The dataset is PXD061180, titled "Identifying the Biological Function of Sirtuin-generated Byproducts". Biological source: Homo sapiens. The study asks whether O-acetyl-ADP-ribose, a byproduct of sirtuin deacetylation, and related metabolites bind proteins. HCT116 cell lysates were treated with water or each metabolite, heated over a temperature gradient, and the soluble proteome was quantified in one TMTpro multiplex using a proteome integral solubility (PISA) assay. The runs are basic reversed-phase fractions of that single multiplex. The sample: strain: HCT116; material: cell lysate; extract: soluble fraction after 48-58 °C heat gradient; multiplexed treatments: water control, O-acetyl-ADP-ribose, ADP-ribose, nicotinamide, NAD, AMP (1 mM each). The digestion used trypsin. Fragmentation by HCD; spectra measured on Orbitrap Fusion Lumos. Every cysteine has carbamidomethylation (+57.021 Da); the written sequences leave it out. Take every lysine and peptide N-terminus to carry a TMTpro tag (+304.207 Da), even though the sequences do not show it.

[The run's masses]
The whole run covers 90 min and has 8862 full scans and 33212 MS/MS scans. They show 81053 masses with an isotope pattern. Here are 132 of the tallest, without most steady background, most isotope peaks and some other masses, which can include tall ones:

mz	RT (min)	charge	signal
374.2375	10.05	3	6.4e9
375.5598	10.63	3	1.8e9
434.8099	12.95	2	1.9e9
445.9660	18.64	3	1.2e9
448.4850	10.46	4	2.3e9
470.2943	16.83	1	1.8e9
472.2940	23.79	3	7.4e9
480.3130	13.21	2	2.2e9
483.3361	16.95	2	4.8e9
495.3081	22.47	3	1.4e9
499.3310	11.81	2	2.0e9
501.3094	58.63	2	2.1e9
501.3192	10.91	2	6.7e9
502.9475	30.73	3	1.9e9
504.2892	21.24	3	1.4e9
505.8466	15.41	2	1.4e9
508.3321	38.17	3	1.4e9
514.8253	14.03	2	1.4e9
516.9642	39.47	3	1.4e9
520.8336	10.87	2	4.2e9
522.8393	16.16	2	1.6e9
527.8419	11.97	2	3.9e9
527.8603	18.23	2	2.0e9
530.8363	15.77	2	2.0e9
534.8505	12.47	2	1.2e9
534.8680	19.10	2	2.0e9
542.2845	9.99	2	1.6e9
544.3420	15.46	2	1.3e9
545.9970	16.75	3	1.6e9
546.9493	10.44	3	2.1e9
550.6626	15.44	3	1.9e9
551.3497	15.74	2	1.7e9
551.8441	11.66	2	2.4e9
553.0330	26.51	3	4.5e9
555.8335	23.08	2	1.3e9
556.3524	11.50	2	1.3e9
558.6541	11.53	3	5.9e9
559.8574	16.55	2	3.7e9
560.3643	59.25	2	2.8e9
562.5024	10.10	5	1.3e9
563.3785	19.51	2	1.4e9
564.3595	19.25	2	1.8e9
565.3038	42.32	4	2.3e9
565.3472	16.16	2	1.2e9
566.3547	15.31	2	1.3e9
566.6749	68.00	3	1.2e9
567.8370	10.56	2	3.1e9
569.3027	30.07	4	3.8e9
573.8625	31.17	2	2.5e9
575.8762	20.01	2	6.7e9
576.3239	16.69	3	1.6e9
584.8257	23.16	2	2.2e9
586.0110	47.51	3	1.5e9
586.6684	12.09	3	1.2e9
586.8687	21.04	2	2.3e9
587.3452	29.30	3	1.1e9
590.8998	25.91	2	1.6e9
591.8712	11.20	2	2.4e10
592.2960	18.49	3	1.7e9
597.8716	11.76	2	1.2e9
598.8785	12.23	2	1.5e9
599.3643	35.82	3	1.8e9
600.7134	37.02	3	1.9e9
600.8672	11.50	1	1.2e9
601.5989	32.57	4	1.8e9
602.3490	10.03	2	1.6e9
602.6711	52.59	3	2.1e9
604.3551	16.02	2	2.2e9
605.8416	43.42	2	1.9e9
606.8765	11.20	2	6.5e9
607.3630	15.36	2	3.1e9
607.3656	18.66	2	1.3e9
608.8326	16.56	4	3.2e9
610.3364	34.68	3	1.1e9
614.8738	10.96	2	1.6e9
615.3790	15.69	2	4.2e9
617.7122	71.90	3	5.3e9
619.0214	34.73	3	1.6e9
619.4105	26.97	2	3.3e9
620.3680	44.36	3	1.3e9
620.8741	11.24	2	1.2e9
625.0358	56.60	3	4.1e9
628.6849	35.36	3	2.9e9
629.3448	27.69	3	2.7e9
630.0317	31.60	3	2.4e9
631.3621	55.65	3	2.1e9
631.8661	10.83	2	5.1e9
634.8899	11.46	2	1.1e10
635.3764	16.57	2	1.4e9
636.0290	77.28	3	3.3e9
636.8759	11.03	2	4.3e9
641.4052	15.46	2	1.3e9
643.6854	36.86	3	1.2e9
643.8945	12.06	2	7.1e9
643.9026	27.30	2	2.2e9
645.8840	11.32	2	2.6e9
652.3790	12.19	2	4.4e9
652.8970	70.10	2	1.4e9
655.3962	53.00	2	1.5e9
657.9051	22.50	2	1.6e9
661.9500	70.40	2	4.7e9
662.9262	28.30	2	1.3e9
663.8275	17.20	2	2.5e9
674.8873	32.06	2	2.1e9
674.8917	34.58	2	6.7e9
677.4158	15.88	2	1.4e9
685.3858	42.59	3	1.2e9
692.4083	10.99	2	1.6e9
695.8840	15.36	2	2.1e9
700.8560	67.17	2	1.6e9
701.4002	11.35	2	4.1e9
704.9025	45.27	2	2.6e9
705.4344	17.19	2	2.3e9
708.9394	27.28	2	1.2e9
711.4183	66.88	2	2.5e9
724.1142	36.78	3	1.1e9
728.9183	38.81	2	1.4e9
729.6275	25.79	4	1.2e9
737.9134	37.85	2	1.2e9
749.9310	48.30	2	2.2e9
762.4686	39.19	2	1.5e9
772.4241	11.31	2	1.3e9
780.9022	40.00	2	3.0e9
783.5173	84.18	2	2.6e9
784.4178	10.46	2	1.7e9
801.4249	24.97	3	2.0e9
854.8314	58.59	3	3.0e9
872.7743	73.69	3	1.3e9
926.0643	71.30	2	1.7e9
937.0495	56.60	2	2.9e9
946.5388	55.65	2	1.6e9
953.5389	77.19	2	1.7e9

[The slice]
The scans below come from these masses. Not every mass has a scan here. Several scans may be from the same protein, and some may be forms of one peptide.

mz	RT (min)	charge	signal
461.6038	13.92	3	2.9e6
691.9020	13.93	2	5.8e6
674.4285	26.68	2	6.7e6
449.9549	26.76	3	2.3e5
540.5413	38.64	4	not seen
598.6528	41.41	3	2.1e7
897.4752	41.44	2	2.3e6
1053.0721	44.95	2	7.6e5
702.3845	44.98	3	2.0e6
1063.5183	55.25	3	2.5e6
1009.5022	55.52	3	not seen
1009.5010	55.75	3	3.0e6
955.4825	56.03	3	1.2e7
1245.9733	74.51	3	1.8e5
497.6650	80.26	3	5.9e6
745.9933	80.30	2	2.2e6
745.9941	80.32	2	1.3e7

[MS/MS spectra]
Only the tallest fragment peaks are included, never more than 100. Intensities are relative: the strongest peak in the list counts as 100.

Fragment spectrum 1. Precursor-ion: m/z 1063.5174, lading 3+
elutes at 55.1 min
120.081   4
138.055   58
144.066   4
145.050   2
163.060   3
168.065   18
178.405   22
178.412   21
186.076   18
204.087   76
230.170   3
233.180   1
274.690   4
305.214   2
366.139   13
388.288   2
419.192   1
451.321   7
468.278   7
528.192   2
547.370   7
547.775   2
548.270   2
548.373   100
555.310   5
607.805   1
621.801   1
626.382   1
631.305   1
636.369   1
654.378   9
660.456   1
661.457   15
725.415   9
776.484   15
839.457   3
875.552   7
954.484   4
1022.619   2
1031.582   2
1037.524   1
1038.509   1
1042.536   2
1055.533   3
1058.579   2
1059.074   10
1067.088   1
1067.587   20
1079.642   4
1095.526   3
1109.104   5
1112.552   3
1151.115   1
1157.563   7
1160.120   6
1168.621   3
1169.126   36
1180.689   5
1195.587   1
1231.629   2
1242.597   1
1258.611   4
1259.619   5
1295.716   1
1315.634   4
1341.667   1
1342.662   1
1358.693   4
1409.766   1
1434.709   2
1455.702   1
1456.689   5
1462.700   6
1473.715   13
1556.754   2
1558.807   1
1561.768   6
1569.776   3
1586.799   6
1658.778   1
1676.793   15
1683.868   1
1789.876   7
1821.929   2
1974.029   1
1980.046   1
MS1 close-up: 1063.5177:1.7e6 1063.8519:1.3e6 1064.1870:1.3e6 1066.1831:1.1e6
Call: YSVAN[Glycan:HexNAc2Hex4]DTGFVDIPK, probability 90%
Annotated peaks:
548.373,y2
204.087,oxonium HexNAc
138.055,oxonium HexNAc fragment
1169.126,Y1++
1067.587,Y0++
168.065,oxonium HexNAc-2H2O
186.076,oxonium HexNAc-H2O
661.457,y3
776.484,y4
366.139,oxonium HexHexNAc
1473.715,b11
654.378,b3
725.415,b4
875.552,y5
451.321,y1
468.278,b1
1586.799,b12
555.310,b2
1259.619,b9
1180.689,y8
1456.689,b11-NH3
274.690,y2++
144.066,oxonium HexNAc fragment
120.081,imm. F
954.484,b6
1358.693,b10
1079.642,y7
1112.552,b8
839.457,b5
1569.776,b12-NH3
1095.526,b8-NH3
1055.533,b7
305.214,cleaved tag
1231.629,a9
528.192,oxonium Hex2HexNAc
1022.619,y6
1037.524,b7-H2O
1242.597,b9-NH3
626.382,a3
1342.662,b10-NH3 isotope
1295.716,y9
1341.667,b10-NH3
636.369,b3-H2O
1558.807,a12
1038.509,b7-NH3
419.192,int(GFVD)
1409.766,y10
1683.868,b13
1455.702,b11-H2O

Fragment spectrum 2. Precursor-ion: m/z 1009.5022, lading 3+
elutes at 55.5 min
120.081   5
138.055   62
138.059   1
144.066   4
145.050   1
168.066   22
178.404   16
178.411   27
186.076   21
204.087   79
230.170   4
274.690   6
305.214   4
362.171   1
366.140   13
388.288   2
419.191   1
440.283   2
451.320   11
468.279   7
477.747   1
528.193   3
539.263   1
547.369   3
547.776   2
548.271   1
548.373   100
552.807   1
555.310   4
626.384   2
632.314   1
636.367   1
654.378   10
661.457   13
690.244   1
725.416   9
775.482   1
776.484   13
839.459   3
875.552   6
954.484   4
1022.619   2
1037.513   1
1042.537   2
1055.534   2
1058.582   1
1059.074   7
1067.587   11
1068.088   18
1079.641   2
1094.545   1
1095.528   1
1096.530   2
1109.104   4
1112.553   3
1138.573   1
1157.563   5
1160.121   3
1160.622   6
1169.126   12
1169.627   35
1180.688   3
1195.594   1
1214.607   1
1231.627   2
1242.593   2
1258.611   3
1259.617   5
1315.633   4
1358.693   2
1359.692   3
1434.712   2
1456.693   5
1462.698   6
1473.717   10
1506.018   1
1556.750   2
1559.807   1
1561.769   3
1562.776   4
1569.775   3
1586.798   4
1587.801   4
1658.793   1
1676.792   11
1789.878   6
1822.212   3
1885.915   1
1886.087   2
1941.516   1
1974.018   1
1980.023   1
Call: YSVAN[Glycan:HexNAc2Hex3]DTGFVDIPK, probability 90%
Annotated peaks:
548.373,y2
204.087,oxonium HexNAc
138.055,oxonium HexNAc fragment
168.066,oxonium HexNAc-2H2O
186.076,oxonium HexNAc-H2O
1068.088,Y0++ isotope
661.457,y3
366.140,oxonium HexHexNAc
776.484,y4
1169.126,Y1++
1067.587,Y0++
451.320,y1
1473.717,b11
654.378,b3
725.416,b4
468.279,b1
875.552,y5
274.690,y2++
120.081,imm. F
1456.693,b11-NH3
1259.617,b9
144.066,oxonium HexNAc fragment
1587.801,b12 isotope
555.310,b2
305.214,cleaved tag
1586.798,b12
954.484,b6
1112.553,b8
528.193,oxonium Hex2HexNAc
839.459,b5
1569.775,b12-NH3
1180.688,y8
1359.692,b10 isotope
626.384,a3
1079.641,y7
1055.534,b7
1242.593,b9-NH3
440.283,a1
1358.693,b10
1231.627,a9
1096.530,b8-NH3 isotope
1022.619,y6
362.171,int(FVD)
1037.513,b7-H2O
1095.528,b8-NH3
1094.545,b8-H2O
636.367,b3-H2O
419.191,int(GFVD)

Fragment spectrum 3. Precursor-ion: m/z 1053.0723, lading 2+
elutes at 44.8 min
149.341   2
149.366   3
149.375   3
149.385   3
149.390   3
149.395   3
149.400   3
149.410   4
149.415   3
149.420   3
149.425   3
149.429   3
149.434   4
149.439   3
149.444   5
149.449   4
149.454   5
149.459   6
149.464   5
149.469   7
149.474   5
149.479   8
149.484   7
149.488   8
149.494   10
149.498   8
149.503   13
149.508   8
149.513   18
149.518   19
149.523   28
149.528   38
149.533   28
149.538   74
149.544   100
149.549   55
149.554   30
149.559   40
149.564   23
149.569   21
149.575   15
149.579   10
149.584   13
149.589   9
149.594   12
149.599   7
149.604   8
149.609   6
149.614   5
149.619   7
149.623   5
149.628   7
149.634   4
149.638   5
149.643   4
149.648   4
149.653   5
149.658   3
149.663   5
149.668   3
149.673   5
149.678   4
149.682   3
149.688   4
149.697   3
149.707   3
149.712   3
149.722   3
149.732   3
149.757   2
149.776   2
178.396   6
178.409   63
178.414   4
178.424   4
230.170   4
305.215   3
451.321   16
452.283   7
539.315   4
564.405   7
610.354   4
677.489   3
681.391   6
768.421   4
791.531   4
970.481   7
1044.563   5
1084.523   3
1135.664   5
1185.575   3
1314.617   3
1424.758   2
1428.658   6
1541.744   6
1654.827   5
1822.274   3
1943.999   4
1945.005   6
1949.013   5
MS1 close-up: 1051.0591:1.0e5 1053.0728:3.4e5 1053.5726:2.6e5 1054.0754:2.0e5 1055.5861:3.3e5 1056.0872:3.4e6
Call: FSAASSDNTENLIK, probability 90%
Annotated peaks:
451.321,y1
970.481,b7
564.405,y2
452.283,b1
681.391,b4
1541.744,b12
1428.658,b11
1044.563,precursor-NH3++
1654.827,b13
1135.664,y7
539.315,b2
768.421,b5
791.531,y4
610.354,b3
305.215,cleaved tag
1314.617,b10
1084.523,b8
677.489,y3
1185.575,b9
1424.758,y10

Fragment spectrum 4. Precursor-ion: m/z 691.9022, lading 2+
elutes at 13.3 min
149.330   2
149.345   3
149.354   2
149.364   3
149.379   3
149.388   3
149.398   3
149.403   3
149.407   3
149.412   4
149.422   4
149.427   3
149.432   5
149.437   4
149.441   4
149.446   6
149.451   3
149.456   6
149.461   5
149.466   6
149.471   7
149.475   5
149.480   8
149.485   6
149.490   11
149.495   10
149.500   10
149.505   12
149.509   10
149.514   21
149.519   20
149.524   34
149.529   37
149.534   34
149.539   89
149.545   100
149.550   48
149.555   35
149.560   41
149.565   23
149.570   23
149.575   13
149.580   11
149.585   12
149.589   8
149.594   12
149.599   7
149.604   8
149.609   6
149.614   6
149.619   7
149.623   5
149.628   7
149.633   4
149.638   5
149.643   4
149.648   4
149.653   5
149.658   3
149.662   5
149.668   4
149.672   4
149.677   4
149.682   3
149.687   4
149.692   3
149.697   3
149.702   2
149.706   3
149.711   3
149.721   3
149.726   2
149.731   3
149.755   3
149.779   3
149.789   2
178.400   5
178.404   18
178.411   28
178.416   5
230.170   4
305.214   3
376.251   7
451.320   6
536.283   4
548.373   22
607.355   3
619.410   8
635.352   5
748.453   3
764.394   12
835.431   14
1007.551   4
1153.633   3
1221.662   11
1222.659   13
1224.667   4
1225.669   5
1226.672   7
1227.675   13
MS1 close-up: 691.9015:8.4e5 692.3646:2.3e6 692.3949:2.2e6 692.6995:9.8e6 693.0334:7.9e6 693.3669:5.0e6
Call: ACVEAPK, probability 90%
Annotated peaks:
548.373,y2
835.431,b5
764.394,b4
619.410,y3
376.251,b1
451.320,y1
635.352,b3
1007.551,y6
536.283,b2
748.453,y4
607.355,a3
305.214,cleaved tag

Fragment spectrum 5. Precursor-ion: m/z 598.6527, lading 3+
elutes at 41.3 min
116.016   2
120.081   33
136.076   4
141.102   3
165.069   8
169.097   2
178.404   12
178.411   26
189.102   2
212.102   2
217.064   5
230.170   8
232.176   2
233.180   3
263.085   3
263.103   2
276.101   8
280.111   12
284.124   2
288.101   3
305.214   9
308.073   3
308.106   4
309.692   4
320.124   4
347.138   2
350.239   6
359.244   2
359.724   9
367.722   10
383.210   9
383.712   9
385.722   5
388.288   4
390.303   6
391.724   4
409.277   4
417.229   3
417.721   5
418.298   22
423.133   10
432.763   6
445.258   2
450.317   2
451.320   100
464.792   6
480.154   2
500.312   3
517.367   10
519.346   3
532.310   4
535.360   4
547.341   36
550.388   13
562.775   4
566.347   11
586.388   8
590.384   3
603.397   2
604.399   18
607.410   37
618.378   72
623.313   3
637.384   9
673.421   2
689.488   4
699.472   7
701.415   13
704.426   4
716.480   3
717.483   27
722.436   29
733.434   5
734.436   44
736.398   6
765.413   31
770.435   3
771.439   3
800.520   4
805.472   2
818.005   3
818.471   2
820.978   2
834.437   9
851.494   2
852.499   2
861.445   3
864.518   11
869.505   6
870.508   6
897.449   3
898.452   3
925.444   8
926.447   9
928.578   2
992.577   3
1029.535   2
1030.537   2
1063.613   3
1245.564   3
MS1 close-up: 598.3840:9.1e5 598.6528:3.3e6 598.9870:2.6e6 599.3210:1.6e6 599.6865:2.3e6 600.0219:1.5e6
Call: LEAM[Oxidation]CFDGVK, probability 99%
Annotated peaks:
451.320,y1
618.378,b3
607.410,y3
547.341,b2
120.081,imm. F
765.413,b4
722.436,y4
418.298,b1
701.415,b4-CH4SO
550.388,y2
280.111,int(CF-CO)
423.133,int(CFD)
926.447,b5 isotope
305.214,cleaved tag
925.444,b5
870.508,y5 isotope
869.505,y5
390.303,a1
308.106,int(CF)
704.426,y4-H2O
320.124,int(FDG)
590.384,a3
861.445,b5-CH4SO
308.073,int(M[Oxidation]C)
519.346,a2
897.449,a5
851.494,y5-H2O
263.103,int(FD)
480.154,int(CFDG)
1030.537,y6 isotope
1029.535,y6

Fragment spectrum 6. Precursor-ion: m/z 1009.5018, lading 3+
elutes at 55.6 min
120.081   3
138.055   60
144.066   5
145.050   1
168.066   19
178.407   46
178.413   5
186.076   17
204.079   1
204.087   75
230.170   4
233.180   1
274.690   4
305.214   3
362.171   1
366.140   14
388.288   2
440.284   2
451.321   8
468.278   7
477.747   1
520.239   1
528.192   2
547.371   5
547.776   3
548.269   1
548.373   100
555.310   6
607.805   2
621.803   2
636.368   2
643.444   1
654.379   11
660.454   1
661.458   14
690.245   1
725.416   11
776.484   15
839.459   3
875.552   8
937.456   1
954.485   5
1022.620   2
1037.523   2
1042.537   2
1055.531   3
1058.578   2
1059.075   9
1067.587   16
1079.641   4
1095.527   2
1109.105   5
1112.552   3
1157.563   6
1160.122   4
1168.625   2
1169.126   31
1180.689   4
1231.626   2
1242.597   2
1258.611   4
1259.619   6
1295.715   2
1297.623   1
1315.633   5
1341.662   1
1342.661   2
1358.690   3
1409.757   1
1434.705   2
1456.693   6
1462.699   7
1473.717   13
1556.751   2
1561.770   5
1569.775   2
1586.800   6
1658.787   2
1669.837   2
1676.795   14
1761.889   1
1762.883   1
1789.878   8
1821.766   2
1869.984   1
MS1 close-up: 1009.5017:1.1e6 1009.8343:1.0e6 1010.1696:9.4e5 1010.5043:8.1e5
Call: YSVAN[Glycan:HexNAc2Hex3]DTGFVDIPK, probability 90%
Annotated peaks:
548.373,y2
204.087,oxonium HexNAc
138.055,oxonium HexNAc fragment
1169.126,Y1++
168.066,oxonium HexNAc-2H2O
186.076,oxonium HexNAc-H2O
1067.587,Y0++
776.484,y4
661.458,y3
366.140,oxonium HexHexNAc
1473.717,b11
654.379,b3
725.416,b4
451.321,y1
875.552,y5
468.278,b1
555.310,b2
1456.693,b11-NH3
1586.800,b12
1259.619,b9
954.485,b6
144.066,oxonium HexNAc fragment
274.690,y2++
1180.689,y8
1079.641,y7
120.081,imm. F
305.214,cleaved tag
839.459,b5
1358.690,b10
1055.531,b7
1112.552,b8
1022.620,y6
1095.527,b8-NH3
1231.626,a9
528.192,oxonium Hex2HexNAc
636.368,b3-H2O
1569.775,b12-NH3
1242.597,b9-NH3
1295.715,y9
1037.523,b7-H2O
1342.661,b10-NH3 isotope
440.284,a1
1341.662,b10-NH3
362.171,int(FVD)
1409.757,y10
937.456,b6-NH3
643.444,y3-H2O

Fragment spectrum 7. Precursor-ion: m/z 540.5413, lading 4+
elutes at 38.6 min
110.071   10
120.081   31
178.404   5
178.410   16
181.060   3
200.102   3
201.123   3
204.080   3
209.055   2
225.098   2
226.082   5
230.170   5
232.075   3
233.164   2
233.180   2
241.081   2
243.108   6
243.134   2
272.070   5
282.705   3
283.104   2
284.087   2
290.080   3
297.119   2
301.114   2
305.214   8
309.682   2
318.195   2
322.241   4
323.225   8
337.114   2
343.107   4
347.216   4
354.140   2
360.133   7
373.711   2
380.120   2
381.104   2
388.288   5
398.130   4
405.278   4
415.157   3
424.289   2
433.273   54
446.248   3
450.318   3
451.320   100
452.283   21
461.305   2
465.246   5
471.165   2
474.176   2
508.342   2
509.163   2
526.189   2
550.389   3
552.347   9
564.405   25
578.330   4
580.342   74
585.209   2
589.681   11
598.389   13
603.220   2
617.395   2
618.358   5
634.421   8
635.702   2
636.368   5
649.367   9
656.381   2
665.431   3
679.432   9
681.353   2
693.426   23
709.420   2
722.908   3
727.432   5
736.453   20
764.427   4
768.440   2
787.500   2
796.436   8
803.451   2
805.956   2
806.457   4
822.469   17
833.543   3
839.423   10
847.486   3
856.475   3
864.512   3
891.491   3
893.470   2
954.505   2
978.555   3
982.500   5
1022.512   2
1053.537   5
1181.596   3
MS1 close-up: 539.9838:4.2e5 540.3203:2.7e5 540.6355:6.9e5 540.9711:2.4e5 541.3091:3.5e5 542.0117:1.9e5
Call: QFLECAQNQGDIK, probability 99%
Annotated peaks:
451.320,y1
580.342,b2
433.273,b1
120.081,imm. F
564.405,y2
693.426,b3
736.453,y4
822.469,b4
552.347,a2
679.432,y3
305.214,cleaved tag
360.133,int(CAQ)
243.108,int(QN)
982.500,b5
272.070,int(EC-H2O)
1053.537,b6
405.278,a1
864.512,y5
204.080,int(CA-CO)
200.102,int(AQ)
415.157,int(NQGD)
978.555,y6
232.075,int(CA)
847.486,y5-NH3
290.080,int(EC)
665.431,a3
282.705,y2++
1181.596,b7
243.134,int(LE)
474.176,int(CAQN)
301.114,int(QGD)
954.505,a5

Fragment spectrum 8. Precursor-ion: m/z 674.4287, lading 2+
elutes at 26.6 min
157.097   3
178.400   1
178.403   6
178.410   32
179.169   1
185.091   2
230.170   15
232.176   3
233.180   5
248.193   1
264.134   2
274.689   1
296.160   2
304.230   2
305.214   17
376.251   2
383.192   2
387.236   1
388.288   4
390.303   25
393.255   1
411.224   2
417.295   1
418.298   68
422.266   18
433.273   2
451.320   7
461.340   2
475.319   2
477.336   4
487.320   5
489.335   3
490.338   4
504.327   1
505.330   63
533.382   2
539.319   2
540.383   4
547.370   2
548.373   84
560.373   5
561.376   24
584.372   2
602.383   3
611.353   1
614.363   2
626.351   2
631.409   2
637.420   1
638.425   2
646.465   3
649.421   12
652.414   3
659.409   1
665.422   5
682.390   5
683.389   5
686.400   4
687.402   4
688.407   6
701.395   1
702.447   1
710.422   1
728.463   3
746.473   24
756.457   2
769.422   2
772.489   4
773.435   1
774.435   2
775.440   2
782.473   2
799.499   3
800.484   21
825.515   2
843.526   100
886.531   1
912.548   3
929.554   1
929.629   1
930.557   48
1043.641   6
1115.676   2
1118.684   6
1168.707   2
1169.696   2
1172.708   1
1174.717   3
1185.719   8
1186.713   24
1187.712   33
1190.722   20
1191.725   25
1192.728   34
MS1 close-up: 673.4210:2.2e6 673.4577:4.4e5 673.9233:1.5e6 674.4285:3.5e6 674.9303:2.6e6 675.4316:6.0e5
Call: ISPPTPK, probability 99%
Annotated peaks:
843.526,y5
548.373,y2
418.298,b1
505.330,b2
930.557,y6
390.303,a1
746.473,y4
800.484,b5
422.266,y5++
305.214,cleaved tag
649.421,y3
451.320,y1
665.422,precursor-H2O++
487.320,b2-H2O
477.336,a2
772.489,a5
157.097,int(SP-CO)
912.548,y6-H2O
602.383,b3
728.463,y4-H2O
631.409,y3-H2O
825.515,y5-H2O
296.160,int(PPT)
584.372,b3-H2O
185.091,int(SP)
782.473,b5-H2O
383.192,int(SPPT)

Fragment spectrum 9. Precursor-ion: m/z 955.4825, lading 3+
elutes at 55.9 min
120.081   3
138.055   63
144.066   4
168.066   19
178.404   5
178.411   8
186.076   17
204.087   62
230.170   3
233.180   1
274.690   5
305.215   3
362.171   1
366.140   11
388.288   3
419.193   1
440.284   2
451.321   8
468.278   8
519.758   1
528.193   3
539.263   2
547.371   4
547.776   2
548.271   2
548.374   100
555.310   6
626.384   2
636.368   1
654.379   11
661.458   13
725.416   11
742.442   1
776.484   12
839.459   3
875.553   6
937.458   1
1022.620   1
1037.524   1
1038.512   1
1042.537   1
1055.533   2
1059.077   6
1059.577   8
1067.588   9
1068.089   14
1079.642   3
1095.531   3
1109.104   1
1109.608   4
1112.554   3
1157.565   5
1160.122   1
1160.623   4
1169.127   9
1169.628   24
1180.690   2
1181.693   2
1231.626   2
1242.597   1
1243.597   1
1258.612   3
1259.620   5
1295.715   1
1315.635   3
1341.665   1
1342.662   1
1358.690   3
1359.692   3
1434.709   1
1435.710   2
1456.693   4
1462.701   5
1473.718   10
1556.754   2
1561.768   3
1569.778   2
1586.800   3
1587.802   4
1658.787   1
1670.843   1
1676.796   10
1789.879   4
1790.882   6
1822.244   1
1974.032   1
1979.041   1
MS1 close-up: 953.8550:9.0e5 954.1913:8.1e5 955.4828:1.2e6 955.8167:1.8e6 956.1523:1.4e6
Call: YSVAN[Glycan:HexNAc2Hex2]DTGFVDIPK, probability 90%
Annotated peaks:
548.374,y2
138.055,oxonium HexNAc fragment
204.087,oxonium HexNAc
1169.628,Y1++ isotope
168.066,oxonium HexNAc-2H2O
186.076,oxonium HexNAc-H2O
1068.089,Y0++ isotope
661.458,y3
776.484,y4
654.379,b3
725.416,b4
366.140,oxonium HexHexNAc
1473.718,b11
1169.127,Y1++
1067.588,Y0++
451.321,y1
468.278,b1
875.553,y5
555.310,b2
1259.620,b9
274.690,y2++
144.066,oxonium HexNAc fragment
1587.802,b12 isotope
1456.693,b11-NH3
1586.800,b12
305.215,cleaved tag
120.081,imm. F
839.459,b5
1112.554,b8
1079.642,y7
1359.692,b10 isotope
1358.690,b10
1095.531,b8-NH3
528.193,oxonium Hex2HexNAc
1055.533,b7
626.384,a3
1181.693,y8 isotope
1231.626,a9
1180.690,y8
440.284,a1
1569.778,b12-NH3
1038.512,b7-NH3
1243.597,b9-NH3 isotope
636.368,b3-H2O
1022.620,y6
1242.597,b9-NH3
1342.662,b10-NH3 isotope
1295.715,y9
937.458,b6-NH3
1341.665,b10-NH3
1037.524,b7-H2O
419.193,int(GFVD)
362.171,int(FVD)

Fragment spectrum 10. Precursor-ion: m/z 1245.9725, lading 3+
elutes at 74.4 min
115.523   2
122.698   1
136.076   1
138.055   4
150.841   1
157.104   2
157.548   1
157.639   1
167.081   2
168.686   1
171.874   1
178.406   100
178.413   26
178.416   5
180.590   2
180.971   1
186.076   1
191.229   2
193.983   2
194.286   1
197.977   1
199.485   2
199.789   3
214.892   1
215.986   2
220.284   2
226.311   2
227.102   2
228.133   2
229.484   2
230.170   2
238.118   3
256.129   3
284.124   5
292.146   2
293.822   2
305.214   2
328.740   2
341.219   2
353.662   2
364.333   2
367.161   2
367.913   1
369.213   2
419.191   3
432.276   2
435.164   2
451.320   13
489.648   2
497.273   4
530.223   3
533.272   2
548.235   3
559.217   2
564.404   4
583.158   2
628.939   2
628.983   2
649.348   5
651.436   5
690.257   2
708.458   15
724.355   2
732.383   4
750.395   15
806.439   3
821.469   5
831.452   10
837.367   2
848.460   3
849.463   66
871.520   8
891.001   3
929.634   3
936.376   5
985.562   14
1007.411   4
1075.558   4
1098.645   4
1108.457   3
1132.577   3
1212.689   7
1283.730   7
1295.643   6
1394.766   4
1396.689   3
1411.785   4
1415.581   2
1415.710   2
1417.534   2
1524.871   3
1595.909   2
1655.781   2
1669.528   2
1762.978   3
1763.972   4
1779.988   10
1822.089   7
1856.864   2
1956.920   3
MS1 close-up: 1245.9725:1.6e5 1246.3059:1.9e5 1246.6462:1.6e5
Call: SAGETVPEGYTCVEATPSALQANLNYGSLK, probability 99%
Annotated peaks:
849.463,b6
750.395,b5
708.458,y4
985.562,y6
451.320,y1
1779.988,y14
831.452,b6-H2O
871.520,y5
1283.730,y9
1212.689,y8
1295.643,b10
821.469,a6
284.124,int(PEG)
651.436,y3
649.348,b4
564.404,y2
1075.558,b8
1394.766,y10-NH3
1763.972,y14-NH3 isotope
1411.785,y10
497.273,int(PSALQ)
1098.645,y7
732.383,b5-H2O
238.118,int(PSA-H2O)
1132.577,b9
1396.689,b11
1956.920,b16
256.129,int(PSA)
1524.871,y11
548.235,int(PEGYT)
1762.978,y14-NH3
369.213,int(PSAL)
305.214,cleaved tag
1655.781,b13
1595.909,y12
228.133,int(NL)
227.102,int(PE)
136.076,imm. Y

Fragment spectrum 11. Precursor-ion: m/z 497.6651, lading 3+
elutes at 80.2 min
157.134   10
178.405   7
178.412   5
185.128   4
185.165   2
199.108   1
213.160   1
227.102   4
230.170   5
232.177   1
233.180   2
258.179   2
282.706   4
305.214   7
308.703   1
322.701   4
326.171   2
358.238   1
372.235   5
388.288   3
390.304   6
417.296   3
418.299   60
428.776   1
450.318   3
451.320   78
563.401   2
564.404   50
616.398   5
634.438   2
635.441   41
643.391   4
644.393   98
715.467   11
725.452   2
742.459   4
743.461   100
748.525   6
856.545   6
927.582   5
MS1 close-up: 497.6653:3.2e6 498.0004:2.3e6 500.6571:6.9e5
Call: LPEVIALK, probability 99%
Annotated peaks:
743.461,b4
644.393,b3
451.320,y1
418.299,b1
564.404,y2
635.441,y3
715.467,a4
157.134,int(IA-CO)
305.214,cleaved tag
748.525,y4
856.545,b5
390.304,a1
616.398,a3
927.582,b6
185.128,int(IA)
227.102,int(PE)
282.706,y2++
185.165,int(VI-CO)
725.452,b4-H2O
326.171,int(PEV)
213.160,int(VI)
199.108,int(PE-CO)

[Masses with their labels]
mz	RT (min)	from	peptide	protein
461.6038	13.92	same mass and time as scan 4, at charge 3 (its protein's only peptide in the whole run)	ACVEAPK	PFAS (rests on one peptide)
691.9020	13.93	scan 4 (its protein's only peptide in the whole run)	ACVEAPK	PFAS (rests on one peptide)
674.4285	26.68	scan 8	ISPPTPK	PIK3R1
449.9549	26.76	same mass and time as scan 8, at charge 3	ISPPTPK	PIK3R1
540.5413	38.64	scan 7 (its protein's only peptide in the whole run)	QFLECAQNQGDIK	CHCHD2 (or a close relative) (rests on one peptide)
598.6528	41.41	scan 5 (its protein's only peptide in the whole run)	LEAM[Oxidation]CFDGVK	EIF1AX (rests on one peptide)
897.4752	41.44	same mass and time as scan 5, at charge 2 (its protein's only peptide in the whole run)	LEAM[Oxidation]CFDGVK	EIF1AX (rests on one peptide)
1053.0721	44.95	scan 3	FSAASSDNTENLIK	PIK3R1
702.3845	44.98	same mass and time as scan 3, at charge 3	FSAASSDNTENLIK	PIK3R1
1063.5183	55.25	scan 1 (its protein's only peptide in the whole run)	YSVAN[Glycan:HexNAc2Hex4]DTGFVDIPK	CTSL (rests on one peptide)
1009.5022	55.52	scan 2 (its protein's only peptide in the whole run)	YSVAN[Glycan:HexNAc2Hex3]DTGFVDIPK	CTSL (rests on one peptide)
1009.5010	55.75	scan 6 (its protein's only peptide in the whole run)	YSVAN[Glycan:HexNAc2Hex3]DTGFVDIPK	CTSL (rests on one peptide)
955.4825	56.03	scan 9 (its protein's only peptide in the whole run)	YSVAN[Glycan:HexNAc2Hex2]DTGFVDIPK	CTSL (rests on one peptide)
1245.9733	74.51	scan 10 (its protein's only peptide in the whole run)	SAGETVPEGYTCVEATPSALQANLNYGSLK	DENND4C (rests on one peptide)
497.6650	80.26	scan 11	LPEVIALK	SPTLC2
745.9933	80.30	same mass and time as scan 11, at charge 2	LPEVIALK	SPTLC2
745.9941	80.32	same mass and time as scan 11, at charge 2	LPEVIALK	SPTLC2

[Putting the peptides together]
- Scans 3 and 8: 2 peptides of Phosphatidylinositol 3-kinase regulatory subunit alpha (PIK3R1, P27986). These scans cover residues 82-88 and 275-288 of its 724 residues.